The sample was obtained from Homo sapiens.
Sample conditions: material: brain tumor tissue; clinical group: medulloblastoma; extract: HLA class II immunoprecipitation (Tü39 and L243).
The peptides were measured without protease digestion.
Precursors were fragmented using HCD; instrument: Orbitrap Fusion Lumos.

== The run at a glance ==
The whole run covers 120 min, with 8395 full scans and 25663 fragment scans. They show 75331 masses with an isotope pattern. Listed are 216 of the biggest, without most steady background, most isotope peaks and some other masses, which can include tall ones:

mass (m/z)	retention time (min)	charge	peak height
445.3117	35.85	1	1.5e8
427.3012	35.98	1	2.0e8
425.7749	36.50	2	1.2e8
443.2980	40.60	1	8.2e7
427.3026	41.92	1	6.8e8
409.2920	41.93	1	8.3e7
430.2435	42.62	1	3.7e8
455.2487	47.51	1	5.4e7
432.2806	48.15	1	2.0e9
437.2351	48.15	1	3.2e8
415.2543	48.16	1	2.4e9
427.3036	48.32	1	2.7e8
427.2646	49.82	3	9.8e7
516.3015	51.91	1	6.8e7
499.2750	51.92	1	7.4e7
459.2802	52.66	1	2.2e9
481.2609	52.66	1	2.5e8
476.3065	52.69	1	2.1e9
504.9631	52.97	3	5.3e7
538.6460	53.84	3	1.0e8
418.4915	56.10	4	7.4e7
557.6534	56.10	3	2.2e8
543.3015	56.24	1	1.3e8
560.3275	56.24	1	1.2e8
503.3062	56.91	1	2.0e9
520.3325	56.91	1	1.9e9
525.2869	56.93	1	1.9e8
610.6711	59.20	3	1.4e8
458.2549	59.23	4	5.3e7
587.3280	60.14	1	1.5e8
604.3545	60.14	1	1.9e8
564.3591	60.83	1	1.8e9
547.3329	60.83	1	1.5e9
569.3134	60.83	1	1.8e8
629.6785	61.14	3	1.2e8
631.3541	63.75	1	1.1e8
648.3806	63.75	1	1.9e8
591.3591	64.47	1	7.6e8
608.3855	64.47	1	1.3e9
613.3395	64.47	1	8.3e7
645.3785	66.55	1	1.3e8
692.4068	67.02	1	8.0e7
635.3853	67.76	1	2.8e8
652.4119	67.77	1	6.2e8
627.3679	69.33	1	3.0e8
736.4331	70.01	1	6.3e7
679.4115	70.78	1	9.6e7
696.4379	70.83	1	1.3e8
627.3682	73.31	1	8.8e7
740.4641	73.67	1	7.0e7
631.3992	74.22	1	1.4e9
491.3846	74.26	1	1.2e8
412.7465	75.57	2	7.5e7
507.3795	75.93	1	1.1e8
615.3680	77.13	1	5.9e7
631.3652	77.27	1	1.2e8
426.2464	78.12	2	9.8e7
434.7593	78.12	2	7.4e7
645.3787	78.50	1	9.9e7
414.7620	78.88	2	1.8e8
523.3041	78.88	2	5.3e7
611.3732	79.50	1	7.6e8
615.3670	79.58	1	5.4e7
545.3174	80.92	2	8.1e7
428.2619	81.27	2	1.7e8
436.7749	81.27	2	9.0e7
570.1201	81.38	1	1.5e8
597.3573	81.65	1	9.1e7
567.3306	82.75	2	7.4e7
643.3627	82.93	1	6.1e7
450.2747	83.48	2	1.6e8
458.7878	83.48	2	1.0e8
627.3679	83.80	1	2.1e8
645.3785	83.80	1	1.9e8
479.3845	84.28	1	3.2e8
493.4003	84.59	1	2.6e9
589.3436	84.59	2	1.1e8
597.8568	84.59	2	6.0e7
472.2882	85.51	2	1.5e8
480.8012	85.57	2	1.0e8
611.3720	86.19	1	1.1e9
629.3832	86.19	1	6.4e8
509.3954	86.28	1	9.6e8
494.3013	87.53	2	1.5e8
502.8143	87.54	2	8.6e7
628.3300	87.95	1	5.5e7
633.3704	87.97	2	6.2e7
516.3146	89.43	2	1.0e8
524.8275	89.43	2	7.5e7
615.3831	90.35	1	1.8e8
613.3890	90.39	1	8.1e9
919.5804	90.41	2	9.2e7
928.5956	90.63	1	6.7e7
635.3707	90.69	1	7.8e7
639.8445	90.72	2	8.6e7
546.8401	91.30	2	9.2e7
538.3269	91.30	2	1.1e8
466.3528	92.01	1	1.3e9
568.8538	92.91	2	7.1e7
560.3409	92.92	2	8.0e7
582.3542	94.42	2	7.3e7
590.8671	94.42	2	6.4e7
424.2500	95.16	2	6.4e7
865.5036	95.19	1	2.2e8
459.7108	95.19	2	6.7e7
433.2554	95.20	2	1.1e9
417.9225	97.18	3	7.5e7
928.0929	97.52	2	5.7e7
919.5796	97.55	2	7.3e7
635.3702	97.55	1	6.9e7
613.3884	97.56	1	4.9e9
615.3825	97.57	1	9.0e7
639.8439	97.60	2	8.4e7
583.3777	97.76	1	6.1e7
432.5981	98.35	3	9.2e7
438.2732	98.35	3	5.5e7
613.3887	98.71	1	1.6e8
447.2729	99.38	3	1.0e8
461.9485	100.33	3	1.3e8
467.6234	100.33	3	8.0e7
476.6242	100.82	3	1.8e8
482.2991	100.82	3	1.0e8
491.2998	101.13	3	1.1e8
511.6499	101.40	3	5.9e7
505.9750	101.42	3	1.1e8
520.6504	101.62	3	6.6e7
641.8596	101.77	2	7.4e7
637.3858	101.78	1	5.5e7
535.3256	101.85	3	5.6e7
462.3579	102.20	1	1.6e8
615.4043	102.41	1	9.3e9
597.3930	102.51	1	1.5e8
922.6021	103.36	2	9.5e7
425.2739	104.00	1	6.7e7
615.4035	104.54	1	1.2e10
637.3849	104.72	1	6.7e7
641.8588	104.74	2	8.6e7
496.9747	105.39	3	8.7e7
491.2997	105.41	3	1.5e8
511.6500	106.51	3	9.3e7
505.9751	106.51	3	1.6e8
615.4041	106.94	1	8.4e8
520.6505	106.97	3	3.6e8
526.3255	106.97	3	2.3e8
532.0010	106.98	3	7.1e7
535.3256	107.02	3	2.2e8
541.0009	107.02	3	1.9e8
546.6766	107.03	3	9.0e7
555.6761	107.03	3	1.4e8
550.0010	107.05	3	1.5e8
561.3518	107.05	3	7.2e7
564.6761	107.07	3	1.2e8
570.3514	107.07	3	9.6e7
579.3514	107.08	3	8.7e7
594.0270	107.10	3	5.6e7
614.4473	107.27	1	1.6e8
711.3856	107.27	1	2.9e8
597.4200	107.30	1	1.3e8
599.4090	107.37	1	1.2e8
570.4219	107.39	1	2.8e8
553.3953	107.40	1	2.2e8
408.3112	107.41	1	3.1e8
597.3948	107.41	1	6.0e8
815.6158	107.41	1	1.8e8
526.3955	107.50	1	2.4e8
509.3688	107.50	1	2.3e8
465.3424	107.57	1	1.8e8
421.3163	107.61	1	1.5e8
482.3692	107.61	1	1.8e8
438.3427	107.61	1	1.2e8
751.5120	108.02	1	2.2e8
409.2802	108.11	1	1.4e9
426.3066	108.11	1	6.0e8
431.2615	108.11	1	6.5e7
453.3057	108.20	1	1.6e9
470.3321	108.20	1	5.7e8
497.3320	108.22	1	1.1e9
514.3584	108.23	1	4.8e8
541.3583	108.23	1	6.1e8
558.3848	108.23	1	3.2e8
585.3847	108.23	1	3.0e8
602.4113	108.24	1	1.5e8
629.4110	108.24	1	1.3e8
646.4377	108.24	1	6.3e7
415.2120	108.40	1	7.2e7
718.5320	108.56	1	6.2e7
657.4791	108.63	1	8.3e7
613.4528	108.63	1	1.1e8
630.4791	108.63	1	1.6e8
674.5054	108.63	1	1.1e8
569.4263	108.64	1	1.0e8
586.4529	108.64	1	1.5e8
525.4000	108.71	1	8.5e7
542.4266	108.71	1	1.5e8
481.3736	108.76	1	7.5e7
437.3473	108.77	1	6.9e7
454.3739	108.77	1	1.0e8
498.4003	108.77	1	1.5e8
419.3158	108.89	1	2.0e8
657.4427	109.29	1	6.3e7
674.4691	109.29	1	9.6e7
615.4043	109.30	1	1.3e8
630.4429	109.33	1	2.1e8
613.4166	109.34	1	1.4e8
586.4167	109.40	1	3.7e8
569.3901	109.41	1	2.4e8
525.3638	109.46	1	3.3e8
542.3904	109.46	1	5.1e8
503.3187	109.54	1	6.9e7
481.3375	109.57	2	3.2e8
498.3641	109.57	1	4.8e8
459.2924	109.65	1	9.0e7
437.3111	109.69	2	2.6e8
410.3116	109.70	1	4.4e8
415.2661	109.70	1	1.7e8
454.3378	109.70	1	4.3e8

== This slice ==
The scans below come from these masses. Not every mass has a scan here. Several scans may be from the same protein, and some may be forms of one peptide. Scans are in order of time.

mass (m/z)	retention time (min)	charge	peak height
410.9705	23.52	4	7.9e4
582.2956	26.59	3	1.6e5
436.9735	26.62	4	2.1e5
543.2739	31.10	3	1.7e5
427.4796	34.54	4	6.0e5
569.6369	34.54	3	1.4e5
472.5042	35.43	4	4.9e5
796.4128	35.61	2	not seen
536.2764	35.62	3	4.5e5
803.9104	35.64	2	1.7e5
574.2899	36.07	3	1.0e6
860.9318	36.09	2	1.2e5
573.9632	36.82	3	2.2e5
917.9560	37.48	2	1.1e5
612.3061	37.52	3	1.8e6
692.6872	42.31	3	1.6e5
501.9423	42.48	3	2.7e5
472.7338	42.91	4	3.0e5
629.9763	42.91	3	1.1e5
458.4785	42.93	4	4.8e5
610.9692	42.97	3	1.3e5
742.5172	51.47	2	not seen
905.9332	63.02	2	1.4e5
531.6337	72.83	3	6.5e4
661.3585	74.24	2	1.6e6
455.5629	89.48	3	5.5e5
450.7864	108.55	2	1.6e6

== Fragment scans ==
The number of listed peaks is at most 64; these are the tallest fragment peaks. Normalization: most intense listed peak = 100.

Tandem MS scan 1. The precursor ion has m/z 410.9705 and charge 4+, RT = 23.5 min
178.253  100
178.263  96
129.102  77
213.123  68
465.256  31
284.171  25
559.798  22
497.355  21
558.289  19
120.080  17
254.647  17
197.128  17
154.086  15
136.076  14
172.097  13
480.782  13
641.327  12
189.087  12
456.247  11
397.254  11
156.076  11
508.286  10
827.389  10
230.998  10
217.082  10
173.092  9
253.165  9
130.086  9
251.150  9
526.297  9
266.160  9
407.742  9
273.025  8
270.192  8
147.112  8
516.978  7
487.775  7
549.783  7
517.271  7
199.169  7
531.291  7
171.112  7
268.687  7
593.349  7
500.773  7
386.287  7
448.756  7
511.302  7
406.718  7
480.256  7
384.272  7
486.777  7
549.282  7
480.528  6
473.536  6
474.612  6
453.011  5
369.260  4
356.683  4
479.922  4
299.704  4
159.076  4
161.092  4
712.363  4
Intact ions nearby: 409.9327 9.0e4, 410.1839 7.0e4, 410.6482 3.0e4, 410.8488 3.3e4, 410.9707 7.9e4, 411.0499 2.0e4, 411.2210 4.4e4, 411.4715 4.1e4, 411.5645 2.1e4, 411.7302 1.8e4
Proposed sequence: IRVKTSEDADELHK, firm
Interpreted peaks:
147.112  y1
284.171  y2
397.254  y3
526.297  y4
641.327  y5
712.363  y6
356.683  y6++
827.389  y7
270.192  b2
369.260  b3
497.355  b4
299.704  b5++
407.742  b7++
465.256  b8++
500.773  b9++
558.289  b10++
129.102  y1-H2O
130.086  y1-NH3
266.160  y2-H2O
508.286  y4-H2O
254.647  y4-H2O++
253.165  b2-NH3
456.247  b8-H2O++
549.282  b10-H2O++
406.718  precursor-NH3++++
384.272  internal RVK
549.783  b10-H2O++ iso1

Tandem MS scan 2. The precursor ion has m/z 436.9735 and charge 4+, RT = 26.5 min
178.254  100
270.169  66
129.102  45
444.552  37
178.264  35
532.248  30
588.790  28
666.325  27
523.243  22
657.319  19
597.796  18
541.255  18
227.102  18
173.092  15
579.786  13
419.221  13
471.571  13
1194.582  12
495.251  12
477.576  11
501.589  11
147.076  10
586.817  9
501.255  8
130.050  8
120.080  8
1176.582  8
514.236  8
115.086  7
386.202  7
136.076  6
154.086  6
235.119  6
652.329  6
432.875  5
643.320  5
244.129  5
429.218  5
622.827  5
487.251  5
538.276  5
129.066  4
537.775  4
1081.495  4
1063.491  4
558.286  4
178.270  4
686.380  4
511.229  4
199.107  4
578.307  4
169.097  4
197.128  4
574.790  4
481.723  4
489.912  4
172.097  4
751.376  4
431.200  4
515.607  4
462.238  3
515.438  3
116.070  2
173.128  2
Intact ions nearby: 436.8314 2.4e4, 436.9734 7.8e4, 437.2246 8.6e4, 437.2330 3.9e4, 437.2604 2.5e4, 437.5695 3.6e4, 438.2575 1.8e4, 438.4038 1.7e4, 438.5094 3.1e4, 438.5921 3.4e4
Proposed sequence: EQGHRAEATTLHVAPQ, good
Interpreted peaks:
147.076  y1
244.129  y2
1081.495  b10
541.255  b10++
1194.582  b11
597.796  b11++
666.325  b12++
444.552  b12+++
477.576  b13+++
751.376  b14++
501.255  b14+++
129.066  y1-H2O
130.050  y1-NH3
227.102  y2-NH3
431.200  b8-H2O++
481.723  b9-H2O++
1063.491  b10-H2O
532.248  b10-H2O++
1176.582  b11-H2O
588.790  b11-H2O++
657.319  b12-H2O++
501.589  b14+++ iso1

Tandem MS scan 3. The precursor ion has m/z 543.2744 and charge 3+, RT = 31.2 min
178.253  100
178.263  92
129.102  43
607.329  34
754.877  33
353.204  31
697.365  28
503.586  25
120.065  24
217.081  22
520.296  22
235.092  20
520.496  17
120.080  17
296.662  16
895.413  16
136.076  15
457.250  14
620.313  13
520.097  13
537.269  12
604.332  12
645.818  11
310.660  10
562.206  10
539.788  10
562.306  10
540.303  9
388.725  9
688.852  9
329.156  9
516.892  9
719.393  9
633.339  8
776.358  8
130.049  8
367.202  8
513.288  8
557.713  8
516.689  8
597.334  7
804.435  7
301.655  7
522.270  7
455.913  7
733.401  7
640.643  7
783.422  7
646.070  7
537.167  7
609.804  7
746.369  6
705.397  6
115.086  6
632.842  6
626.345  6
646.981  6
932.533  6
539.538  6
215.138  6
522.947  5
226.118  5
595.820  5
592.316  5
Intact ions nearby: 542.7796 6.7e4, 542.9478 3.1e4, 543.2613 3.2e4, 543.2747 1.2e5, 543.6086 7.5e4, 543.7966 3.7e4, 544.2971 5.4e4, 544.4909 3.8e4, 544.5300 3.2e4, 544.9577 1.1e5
Proposed sequence: RGDKYIAKFQGEDT, firm
Interpreted peaks:
120.065  y1
235.092  y2
895.413  y8
329.156  b3
457.250  b4
620.313  b5
310.660  b5++
733.401  b6
367.202  b6++
804.435  b7
932.533  b8
540.303  b9++
604.332  b10++
632.842  b11++
697.365  b12++
754.877  b13++
217.081  y2-H2O
301.655  b5-H2O++
595.820  b10-NH3++
688.852  b12-NH3++
746.369  b13-NH3++
592.316  a5
537.269  precursor-H2O+++
120.080  F immonium
136.076  Y immonium
633.339  b11++ iso1

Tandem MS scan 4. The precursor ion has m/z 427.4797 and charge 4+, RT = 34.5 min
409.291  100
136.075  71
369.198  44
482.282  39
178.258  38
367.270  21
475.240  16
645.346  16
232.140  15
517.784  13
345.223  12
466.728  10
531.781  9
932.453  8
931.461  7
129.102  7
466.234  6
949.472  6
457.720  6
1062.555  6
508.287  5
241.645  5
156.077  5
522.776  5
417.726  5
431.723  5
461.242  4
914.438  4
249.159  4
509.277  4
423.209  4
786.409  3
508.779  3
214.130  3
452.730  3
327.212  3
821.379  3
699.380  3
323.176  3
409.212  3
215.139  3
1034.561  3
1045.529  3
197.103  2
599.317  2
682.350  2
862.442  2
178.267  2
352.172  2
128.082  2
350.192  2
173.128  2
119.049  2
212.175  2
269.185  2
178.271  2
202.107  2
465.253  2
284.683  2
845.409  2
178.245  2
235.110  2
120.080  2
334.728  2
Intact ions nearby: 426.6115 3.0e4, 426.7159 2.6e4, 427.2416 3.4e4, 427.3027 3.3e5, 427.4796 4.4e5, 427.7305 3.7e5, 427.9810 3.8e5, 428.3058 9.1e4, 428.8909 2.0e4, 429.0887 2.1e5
Proposed sequence: KERVGEYSLYIGRH, firm
Interpreted peaks:
156.077  y1
369.198  y3
482.282  y4
241.645  y4++
645.346  y5
323.176  y5++
699.380  b6
350.192  b6++
862.442  b7
431.723  b7++
949.472  b8
475.240  b8++
1062.555  b9
531.781  b9++
409.212  b10+++
352.172  y3-NH3
465.253  y4-NH3
682.350  b6-NH3
845.409  b7-NH3
423.209  b7-NH3++
931.461  b8-H2O
932.453  b8-NH3
466.234  b8-H2O++
466.728  b8-NH3++
1045.529  b9-NH3
522.776  b9-H2O++
1034.561  a9
214.130  internal GR
327.212  internal IGR
136.075  Y immonium

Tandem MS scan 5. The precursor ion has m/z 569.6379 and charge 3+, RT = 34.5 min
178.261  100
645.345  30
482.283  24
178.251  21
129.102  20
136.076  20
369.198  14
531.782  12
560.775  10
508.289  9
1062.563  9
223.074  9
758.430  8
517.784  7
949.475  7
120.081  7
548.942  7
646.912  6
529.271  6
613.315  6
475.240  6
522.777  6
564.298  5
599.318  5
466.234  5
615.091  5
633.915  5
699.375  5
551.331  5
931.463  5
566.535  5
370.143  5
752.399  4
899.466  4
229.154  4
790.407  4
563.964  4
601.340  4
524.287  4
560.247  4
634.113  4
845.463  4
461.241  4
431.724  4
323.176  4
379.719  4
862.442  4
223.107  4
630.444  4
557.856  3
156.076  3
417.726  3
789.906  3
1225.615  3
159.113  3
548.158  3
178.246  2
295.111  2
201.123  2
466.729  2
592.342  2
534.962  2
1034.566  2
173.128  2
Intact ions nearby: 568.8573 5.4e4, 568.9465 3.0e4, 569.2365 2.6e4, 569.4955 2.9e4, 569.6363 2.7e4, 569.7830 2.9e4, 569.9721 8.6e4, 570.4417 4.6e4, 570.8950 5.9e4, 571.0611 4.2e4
Same neutral mass as scan 4, in a different charge state and at about the same time. The peaks in common include scan 4's b8++, b9, b9++, y1, y3, y4, y5 and y5++.
Proposed sequence: KERVGEYSLYIGRH, firm
Interpreted peaks:
156.076  y1
369.198  y3
482.283  y4
645.345  y5
323.176  y5++
758.430  y6
379.719  y6++
845.463  y7
789.906  y13++
699.375  b6
862.442  b7
431.724  b7++
949.475  b8
475.240  b8++
1062.563  b9
531.782  b9++
1225.615  b10
613.315  b10++
560.775  y9-NH3++
931.463  b8-H2O
466.234  b8-H2O++
466.729  b8-NH3++
522.777  b9-H2O++
1034.566  a9
563.964  precursor-NH3+++
173.128  internal SL-CO
201.123  internal SL
136.076  Y immonium
564.298  precursor-NH3+++ iso1
790.407  y13++ iso1

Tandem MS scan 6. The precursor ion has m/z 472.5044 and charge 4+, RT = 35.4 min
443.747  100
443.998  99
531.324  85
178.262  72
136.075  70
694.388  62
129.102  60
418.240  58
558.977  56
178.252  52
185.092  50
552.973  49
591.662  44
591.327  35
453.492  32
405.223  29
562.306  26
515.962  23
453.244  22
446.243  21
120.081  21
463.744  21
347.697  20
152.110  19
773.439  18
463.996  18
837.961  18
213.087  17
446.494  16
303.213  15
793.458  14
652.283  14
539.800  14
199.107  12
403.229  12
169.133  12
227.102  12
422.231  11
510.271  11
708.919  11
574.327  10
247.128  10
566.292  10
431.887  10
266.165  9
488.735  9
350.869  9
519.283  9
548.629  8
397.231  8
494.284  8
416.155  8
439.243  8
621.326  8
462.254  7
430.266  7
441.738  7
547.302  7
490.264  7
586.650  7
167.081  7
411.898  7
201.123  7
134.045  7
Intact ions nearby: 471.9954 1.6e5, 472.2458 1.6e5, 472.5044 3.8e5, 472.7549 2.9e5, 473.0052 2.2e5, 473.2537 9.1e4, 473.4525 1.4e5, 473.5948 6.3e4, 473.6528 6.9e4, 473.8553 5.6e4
Proposed sequence: DPEEIRPKEVYLDRK, firm
Interpreted peaks:
303.213  y2
152.110  y2++
418.240  y3
531.324  y4
266.165  y4++
694.388  y5
347.697  y5++
793.458  y6
397.231  y6++
350.869  y8+++
574.327  y9++
708.919  y11++
773.439  y12++
515.962  y12+++
837.961  y13++
558.977  y13+++
591.327  y14+++
443.747  y14++++
213.087  b2
129.102  y1-H2O
453.244  y7-NH3++
185.092  a2
199.107  internal PE-CO
227.102  internal PE
136.075  Y immonium
443.998  y14++++ iso1
591.662  y14+++ iso1

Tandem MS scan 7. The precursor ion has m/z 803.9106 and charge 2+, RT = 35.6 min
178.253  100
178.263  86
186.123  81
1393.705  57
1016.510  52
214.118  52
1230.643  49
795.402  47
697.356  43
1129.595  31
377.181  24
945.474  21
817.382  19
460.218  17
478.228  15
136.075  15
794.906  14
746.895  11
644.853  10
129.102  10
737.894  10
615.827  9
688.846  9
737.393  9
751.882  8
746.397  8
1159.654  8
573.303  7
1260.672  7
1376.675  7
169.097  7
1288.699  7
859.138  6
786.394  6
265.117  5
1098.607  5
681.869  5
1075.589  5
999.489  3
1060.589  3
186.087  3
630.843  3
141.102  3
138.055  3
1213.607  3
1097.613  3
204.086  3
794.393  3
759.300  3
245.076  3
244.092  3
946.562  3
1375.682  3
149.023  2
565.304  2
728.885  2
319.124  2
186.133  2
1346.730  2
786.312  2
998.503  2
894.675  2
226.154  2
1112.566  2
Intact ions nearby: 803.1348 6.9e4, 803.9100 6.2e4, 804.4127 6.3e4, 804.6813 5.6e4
Proposed sequence: NVYTIAKRNVEGQD, firm
Interpreted peaks:
319.124  y3
817.382  y7
945.474  y8
1016.510  y9
1129.595  y10
565.304  y10++
1230.643  y11
615.827  y11++
1393.705  y12
697.356  y12++
746.895  y13++
214.118  b2
377.181  b3
478.228  b4
1060.589  b9
1159.654  b10
1288.699  b11
644.853  b11++
737.393  b13++
244.092  y2-H2O
245.076  y2-NH3
998.503  y9-H2O
999.489  y9-NH3
1112.566  y10-NH3
1213.607  y11-NH3
1376.675  y12-NH3
688.846  y12-NH3++
460.218  b4-H2O
573.303  b5-H2O
728.885  b13-NH3++
186.123  a2
794.906  precursor-H2O++
795.402  precursor-NH3++
186.087  internal GQ
265.117  internal YT
136.075  Y immonium
737.894  b13++ iso1

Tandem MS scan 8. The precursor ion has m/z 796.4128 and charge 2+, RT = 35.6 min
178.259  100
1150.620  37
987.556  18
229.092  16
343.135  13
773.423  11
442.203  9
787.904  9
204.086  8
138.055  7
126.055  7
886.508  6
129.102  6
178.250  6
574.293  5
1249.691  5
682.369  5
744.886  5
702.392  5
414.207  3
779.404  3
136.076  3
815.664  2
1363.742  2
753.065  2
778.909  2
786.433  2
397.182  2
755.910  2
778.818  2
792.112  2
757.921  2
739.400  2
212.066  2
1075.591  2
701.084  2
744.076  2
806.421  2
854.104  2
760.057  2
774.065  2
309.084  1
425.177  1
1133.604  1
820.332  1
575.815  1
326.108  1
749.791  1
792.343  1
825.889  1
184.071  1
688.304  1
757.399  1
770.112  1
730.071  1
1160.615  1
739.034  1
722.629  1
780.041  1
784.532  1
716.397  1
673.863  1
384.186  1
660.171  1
Proposed sequence: NNNVYTIAKRNVEG, firm
Interpreted peaks:
574.293  y5
702.392  y6
773.423  y7
886.508  y8
987.556  y9
1150.620  y10
575.815  y10++
1249.691  y11
1363.742  y12
682.369  y12++
229.092  b2
343.135  b3
442.203  b4
1133.604  y10-NH3
673.863  y12-NH3++
212.066  b2-NH3
326.108  b3-NH3
425.177  b4-NH3
688.304  b6-H2O
414.207  a4
787.904  precursor-NH3++
136.076  Y immonium

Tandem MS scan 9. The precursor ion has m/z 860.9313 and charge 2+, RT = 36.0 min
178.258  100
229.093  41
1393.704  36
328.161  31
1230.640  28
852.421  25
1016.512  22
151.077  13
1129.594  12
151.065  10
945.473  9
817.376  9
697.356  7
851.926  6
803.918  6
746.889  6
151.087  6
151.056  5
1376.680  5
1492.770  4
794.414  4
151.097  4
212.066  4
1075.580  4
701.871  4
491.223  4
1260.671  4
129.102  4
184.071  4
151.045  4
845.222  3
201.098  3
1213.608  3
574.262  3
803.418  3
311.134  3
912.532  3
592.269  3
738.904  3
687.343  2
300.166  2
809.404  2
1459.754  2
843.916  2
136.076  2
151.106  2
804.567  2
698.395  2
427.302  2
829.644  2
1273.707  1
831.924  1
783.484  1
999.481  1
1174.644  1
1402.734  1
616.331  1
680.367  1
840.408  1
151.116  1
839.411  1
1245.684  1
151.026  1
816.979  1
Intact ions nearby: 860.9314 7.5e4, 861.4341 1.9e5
Compared with scan 7, this peptide measures about 114.04 Da heavier. Shared peaks include scan 7's y7, y8, y9, y10, y11, y12, y12++ and y13++. Shifted by that mass: that scan's b2 to 328.161 (b3 here), b3 to 491.223 (b4 here), b4 to 592.269 (b5 here), b10 to 1273.707 (b11 here), b11 to 1402.734 (b12 here).
Proposed sequence: NNVYTIAKRNVEGQD, firm
Interpreted peaks:
817.376  y7
945.473  y8
1016.512  y9
1129.594  y10
1230.640  y11
1393.704  y12
697.356  y12++
1492.770  y13
746.889  y13++
803.918  y14++
229.093  b2
328.161  b3
491.223  b4
592.269  b5
1273.707  b11
1402.734  b12
701.871  b12++
1459.754  b13
794.414  b14++
999.481  y9-NH3
1213.608  y11-NH3
1376.680  y12-NH3
212.066  b2-NH3
311.134  b3-NH3
574.262  b5-H2O
687.343  b6-H2O
201.098  a2
300.166  a3
851.926  precursor-H2O++
852.421  precursor-NH3++
136.076  Y immonium

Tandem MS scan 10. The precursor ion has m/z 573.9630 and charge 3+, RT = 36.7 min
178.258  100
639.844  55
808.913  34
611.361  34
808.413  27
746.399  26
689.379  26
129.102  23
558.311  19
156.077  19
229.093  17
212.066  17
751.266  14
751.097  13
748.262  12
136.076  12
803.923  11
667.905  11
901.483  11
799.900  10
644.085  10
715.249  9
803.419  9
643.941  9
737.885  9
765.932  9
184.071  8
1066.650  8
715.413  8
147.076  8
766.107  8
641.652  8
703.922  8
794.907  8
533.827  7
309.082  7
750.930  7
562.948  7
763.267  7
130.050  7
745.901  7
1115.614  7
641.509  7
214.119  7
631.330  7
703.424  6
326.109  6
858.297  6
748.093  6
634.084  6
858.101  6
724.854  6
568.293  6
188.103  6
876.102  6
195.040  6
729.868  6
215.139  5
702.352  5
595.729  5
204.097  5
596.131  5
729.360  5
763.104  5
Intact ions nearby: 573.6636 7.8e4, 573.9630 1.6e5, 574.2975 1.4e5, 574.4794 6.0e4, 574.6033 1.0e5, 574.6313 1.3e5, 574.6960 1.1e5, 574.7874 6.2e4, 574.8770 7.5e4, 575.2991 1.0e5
Compared with scan 8, the neutral mass is about 128.06 Da heavier. The peaks in common include that scan's b2. Moved by the same mass, divided by the ion's charge: scan 8's y5 to 702.352 (y6 here), y7 to 901.483 (y8 here), y9 to 1115.614 (y10 here), y10++ to 639.844 (y11++ here), y12++ to 746.399 (y13++ here).
Proposed sequence: NNNVYTIAKRNVEGQ, firm
Interpreted peaks:
147.076  y1
204.097  y2
702.352  y6
901.483  y8
1115.614  y10
558.311  y10++
639.844  y11++
689.379  y12++
746.399  y13++
803.419  y14++
229.093  b2
130.050  y1-NH3
631.330  y11-NH3++
737.885  y13-NH3++
794.907  y14-NH3++
212.066  b2-NH3
326.109  b3-NH3
568.293  precursor-NH3+++
136.076  Y immonium
803.923  y14++ iso1

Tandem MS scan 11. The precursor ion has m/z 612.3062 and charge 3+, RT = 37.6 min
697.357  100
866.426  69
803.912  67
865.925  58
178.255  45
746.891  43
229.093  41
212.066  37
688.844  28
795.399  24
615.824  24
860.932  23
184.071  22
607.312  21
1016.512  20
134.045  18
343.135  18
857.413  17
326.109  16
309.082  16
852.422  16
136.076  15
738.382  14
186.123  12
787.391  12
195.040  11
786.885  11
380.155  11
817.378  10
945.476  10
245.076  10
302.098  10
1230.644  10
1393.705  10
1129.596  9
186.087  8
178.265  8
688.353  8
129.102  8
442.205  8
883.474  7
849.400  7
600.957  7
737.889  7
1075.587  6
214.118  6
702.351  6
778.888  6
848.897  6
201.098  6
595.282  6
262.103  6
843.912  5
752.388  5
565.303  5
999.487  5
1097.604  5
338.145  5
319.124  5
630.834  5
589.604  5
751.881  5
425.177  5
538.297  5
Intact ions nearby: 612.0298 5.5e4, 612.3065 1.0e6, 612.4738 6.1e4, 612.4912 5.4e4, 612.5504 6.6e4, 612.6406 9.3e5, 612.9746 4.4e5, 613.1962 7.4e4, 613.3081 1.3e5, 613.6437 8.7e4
Compared with scan 9, the neutral mass is about 114.05 Da heavier. Recurring here: scan 9's y8, y9, y10, y11, y12, y12++, y13++ and y14++. Moved by the same mass: scan 9's b3 to 442.205 (b4 here).
Proposed sequence: NNNVYTIAKRNVEGQD, firm
Interpreted peaks:
134.045  y1
262.103  y2
319.124  y3
817.378  y7
945.476  y8
1016.512  y9
1129.596  y10
565.303  y10++
1230.644  y11
615.824  y11++
1393.705  y12
697.357  y12++
746.891  y13++
803.912  y14++
860.932  y15++
229.093  b2
343.135  b3
442.205  b4
245.076  y2-NH3
302.098  y3-NH3
999.487  y9-NH3
607.312  y11-NH3++
688.353  y12-H2O++
688.844  y12-NH3++
737.889  y13-H2O++
738.382  y13-NH3++
795.399  y14-NH3++
852.422  y15-NH3++
212.066  b2-NH3
326.109  b3-NH3
425.177  b4-NH3
778.888  b14-NH3++
201.098  a2
186.087  internal GQ
186.123  internal NV-CO
214.118  internal NV
136.076  Y immonium

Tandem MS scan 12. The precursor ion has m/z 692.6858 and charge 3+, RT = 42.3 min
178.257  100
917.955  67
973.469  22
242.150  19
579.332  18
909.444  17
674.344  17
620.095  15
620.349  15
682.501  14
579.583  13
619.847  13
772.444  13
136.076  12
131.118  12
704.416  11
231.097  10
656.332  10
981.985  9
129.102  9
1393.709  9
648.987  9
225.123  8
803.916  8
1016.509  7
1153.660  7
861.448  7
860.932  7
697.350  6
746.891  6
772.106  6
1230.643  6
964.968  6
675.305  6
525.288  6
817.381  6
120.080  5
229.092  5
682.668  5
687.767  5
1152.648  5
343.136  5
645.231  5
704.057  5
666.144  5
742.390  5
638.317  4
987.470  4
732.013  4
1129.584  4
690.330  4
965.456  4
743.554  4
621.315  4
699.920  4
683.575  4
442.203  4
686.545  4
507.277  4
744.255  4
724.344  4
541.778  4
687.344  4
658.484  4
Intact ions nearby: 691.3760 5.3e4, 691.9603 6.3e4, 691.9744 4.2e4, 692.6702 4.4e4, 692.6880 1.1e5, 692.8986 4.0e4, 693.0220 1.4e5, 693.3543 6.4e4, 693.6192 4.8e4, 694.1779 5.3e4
Against scan 11, this peptide measures about 241.14 Da heavier. Recurring here: scan 11's y9, y10, y11, y12, y12++, y13++, y14++ and y15++.
Proposed sequence: LQNNNVYTIAKRNVEGQD, firm
Interpreted peaks:
817.381  y7
1016.509  y9
1129.584  y10
1230.643  y11
1393.709  y12
697.350  y12++
746.891  y13++
803.916  y14++
860.932  y15++
917.955  y16++
981.985  y17++
242.150  b2
909.444  y16-NH3++
973.469  y17-NH3++
225.123  b2-NH3
343.136  internal NNN
442.203  internal NNNV
136.076  Y immonium

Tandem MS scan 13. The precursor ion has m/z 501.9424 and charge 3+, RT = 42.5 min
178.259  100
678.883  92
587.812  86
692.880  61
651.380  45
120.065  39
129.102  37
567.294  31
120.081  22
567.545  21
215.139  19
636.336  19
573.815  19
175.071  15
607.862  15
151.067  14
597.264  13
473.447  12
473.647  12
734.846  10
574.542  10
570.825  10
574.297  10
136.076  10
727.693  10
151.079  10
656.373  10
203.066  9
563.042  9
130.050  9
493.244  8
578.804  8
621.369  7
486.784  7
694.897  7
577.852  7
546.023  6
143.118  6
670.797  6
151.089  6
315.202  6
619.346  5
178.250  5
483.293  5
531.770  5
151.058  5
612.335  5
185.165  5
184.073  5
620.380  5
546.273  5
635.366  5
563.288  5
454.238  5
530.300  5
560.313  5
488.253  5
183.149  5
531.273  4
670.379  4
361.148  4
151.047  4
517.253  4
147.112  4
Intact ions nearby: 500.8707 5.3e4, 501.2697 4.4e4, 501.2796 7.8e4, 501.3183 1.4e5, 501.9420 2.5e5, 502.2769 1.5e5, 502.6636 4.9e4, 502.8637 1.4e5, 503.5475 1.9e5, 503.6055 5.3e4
Proposed sequence: DSSTLGRTRSLPIT, firm
Interpreted peaks:
120.065  y1
607.862  y11++
651.380  y12++
694.897  y13++
203.066  b2
531.273  b10++
587.812  b11++
636.336  b12++
692.880  b13++
215.139  y2-H2O
578.804  b11-H2O++
175.071  a2
531.770  b10++ iso1

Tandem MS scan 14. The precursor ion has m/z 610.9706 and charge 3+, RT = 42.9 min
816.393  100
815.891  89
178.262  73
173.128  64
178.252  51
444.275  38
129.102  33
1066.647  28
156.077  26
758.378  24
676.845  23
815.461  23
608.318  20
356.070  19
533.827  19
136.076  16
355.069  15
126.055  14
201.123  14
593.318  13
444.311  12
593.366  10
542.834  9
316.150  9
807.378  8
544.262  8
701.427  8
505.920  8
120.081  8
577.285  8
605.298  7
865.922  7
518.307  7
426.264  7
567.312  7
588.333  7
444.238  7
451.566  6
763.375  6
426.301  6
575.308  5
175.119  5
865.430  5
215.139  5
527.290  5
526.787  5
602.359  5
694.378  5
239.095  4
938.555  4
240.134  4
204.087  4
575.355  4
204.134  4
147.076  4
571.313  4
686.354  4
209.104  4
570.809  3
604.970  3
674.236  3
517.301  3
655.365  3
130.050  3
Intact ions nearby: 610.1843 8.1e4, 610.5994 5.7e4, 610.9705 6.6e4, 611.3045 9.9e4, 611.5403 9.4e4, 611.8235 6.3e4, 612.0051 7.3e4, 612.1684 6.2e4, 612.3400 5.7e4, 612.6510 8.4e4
Proposed sequence: TVDYHYSRQYPVFR, firm
Interpreted peaks:
175.119  y1
518.307  y4
526.787  y8++
608.318  y9++
676.845  y10++
758.378  y11++
505.920  y11+++
815.891  y12++
544.262  y12+++
865.430  y13++
577.285  y13+++
201.123  b2
316.150  b3
807.378  y12-NH3++
173.128  a2
604.970  precursor-H2O+++
605.298  precursor-NH3+++
120.081  F immonium
136.076  Y immonium
527.290  y8++ iso1
816.393  y12++ iso1

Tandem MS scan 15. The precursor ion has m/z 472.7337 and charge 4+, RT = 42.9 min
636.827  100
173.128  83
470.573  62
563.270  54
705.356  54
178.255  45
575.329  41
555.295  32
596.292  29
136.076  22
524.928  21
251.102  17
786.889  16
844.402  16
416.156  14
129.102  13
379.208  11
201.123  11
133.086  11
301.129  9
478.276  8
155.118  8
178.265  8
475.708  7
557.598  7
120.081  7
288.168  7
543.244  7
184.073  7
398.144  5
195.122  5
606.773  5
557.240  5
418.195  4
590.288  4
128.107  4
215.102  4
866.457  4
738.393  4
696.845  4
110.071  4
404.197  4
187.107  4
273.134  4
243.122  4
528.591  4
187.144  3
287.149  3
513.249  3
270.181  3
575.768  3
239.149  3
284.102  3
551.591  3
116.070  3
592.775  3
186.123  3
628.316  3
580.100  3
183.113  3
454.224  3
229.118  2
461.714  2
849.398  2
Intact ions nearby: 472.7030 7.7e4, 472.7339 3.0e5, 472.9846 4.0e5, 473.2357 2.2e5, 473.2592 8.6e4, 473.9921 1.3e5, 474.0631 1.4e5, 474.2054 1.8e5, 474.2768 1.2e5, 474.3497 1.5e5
Against scan 14, the neutral mass is about 57.02 Da heavier. Shared peaks include that scan's b2. Shifted by that mass, divided by the ion's charge: that scan's y4 to 575.329 (y5 here), y8++ to 555.295 (y9++ here), y9++ to 636.827 (y10++ here), y10++ to 705.356 (y11++ here), y11++ to 786.889 (y12++ here).
Proposed sequence: TVDYHYSRQYPVFRG, firm
Interpreted peaks:
379.208  y3
478.276  y4
575.329  y5
288.168  y5++
738.393  y6
866.457  y7
555.295  y9++
636.827  y10++
705.356  y11++
470.573  y11+++
786.889  y12++
524.928  y12+++
844.402  y13++
563.270  y13+++
596.292  y14+++
201.123  b2
575.768  b9++
628.316  y10-NH3++
696.845  y11-NH3++
183.113  b2-H2O
173.128  a2
187.107  internal VD-CO
215.102  internal VD
251.102  internal YS
273.134  internal YH-CO
301.129  internal YH
416.156  internal DYH
110.071  H immonium
120.081  F immonium
136.076  Y immonium

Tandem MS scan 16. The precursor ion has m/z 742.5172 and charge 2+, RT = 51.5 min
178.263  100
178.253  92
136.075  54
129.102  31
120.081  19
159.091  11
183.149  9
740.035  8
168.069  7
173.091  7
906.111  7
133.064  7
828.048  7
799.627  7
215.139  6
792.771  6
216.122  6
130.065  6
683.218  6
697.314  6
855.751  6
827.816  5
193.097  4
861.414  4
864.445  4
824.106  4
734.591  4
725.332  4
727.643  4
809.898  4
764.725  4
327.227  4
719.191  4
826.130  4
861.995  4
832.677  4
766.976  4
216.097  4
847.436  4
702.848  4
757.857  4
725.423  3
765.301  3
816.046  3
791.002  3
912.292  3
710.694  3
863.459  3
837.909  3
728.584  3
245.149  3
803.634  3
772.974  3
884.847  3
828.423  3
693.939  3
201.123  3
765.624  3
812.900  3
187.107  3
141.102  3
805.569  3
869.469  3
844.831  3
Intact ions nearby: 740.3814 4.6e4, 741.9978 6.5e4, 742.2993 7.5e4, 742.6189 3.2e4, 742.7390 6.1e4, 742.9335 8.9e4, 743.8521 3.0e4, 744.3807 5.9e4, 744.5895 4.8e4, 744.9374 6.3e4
Proposed sequence: unassigned

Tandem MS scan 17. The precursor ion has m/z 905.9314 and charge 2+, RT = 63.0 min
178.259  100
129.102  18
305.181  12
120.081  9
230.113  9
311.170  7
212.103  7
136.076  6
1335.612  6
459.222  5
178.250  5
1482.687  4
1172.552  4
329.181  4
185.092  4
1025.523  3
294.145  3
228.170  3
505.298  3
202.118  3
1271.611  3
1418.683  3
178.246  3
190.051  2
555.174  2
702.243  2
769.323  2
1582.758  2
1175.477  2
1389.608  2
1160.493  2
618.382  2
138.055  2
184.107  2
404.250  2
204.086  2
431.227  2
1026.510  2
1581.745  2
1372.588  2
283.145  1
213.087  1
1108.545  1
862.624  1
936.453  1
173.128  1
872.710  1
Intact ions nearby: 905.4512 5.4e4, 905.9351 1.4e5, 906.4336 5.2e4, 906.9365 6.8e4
Proposed sequence: QTVFYM(+15.99)EDYLTVKTG, firm
Interpreted peaks:
305.181  y3
404.250  y4
505.298  y5
618.382  y6
1025.523  y9
1172.552  y10
1335.612  y11
1482.687  y12
1581.745  y13
230.113  b2
329.181  b3
1108.545  y10-CH4SO
1271.611  y11-CH4SO
1418.683  y12-CH4SO
212.103  b2-H2O
213.087  b2-NH3
311.170  b3-H2O
459.222  b4-NH3
769.323  b6-NH3
1175.477  b9-H2O
1389.608  b11-H2O
202.118  a2
555.174  internal YM(+15.99)ED
120.081  F immonium
136.076  Y immonium
1582.758  y13 iso1

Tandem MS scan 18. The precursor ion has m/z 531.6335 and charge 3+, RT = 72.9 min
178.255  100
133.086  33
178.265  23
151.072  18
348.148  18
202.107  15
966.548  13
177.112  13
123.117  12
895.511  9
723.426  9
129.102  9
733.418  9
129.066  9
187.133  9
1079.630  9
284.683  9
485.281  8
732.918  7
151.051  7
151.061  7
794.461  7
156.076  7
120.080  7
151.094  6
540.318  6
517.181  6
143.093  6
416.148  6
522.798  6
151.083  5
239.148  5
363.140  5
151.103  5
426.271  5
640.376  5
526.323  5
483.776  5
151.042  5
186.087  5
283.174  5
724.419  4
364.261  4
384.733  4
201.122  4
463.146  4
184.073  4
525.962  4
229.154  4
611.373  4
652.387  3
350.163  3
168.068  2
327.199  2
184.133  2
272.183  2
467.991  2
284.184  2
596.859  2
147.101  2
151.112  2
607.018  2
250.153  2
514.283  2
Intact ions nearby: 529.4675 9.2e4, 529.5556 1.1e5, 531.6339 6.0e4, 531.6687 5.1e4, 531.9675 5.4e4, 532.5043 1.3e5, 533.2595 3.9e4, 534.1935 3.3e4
Proposed sequence: GAGGASILATAANLLRH, firm
Interpreted peaks:
156.076  y1
652.387  y5
723.426  y6
794.461  y7
895.511  y8
966.548  y9
483.776  y9++
1079.630  y10
540.318  y10++
596.859  y11++
640.376  y12++
732.918  y15++
129.066  b2
186.087  b3
525.962  precursor-NH3+++
733.418  y15++ iso1

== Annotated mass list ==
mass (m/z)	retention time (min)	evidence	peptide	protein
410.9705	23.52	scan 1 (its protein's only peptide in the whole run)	IRVKTSEDADELHK	NUP50 (rests on one peptide)
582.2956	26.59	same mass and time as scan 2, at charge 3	EQGHRAEATTLHVAPQ	C8G
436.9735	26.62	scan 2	EQGHRAEATTLHVAPQ	C8G
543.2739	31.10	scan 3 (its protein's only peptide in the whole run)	RGDKYIAKFQGEDT	KIF5B (rests on one peptide)
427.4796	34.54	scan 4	KERVGEYSLYIGRH	APCS
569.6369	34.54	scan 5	KERVGEYSLYIGRH	APCS
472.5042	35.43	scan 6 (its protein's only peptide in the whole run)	DPEEIRPKEVYLDRK	SYK (rests on one peptide)
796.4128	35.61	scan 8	NNNVYTIAKRNVEG	AP2B1
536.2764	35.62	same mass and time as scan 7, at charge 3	NVYTIAKRNVEGQD	AP2B1
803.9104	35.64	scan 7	NVYTIAKRNVEGQD	AP2B1
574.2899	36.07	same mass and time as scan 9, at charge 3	NNVYTIAKRNVEGQD	AP2B1
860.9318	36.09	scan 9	NNVYTIAKRNVEGQD	AP2B1
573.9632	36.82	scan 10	NNNVYTIAKRNVEGQ	AP2B1
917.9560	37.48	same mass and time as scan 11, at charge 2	NNNVYTIAKRNVEGQD	AP2B1
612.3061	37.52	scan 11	NNNVYTIAKRNVEGQD	AP2B1
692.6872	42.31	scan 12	LQNNNVYTIAKRNVEGQD	AP2B1
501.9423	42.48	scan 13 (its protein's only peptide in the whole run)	DSSTLGRTRSLPIT	PHACTR4 (rests on one peptide)
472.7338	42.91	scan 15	TVDYHYSRQYPVFRG	SEMA6D
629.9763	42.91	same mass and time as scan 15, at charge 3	TVDYHYSRQYPVFRG	SEMA6D
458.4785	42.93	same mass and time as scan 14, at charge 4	TVDYHYSRQYPVFR	SEMA6D
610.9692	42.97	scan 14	TVDYHYSRQYPVFR	SEMA6D
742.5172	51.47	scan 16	unknown	-
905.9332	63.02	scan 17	QTVFYM(+15.99)EDYLTVKTG	PRMT1
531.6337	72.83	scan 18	GAGGASILATAANLLRH	TMEM127
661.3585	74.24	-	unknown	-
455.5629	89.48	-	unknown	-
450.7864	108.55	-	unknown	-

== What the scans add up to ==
- Scans 7, 8, 9, 10, 11 and 12: 6 peptides of AP-2 complex subunit beta (AP2B1, P63010). These scans cover residues 868-885 of its 937 residues.
- Scans 14 and 15: 2 peptides of Semaphorin-6D (SEMA6D, Q8NFY4). These scans cover residues 32-46 of its 1073 residues.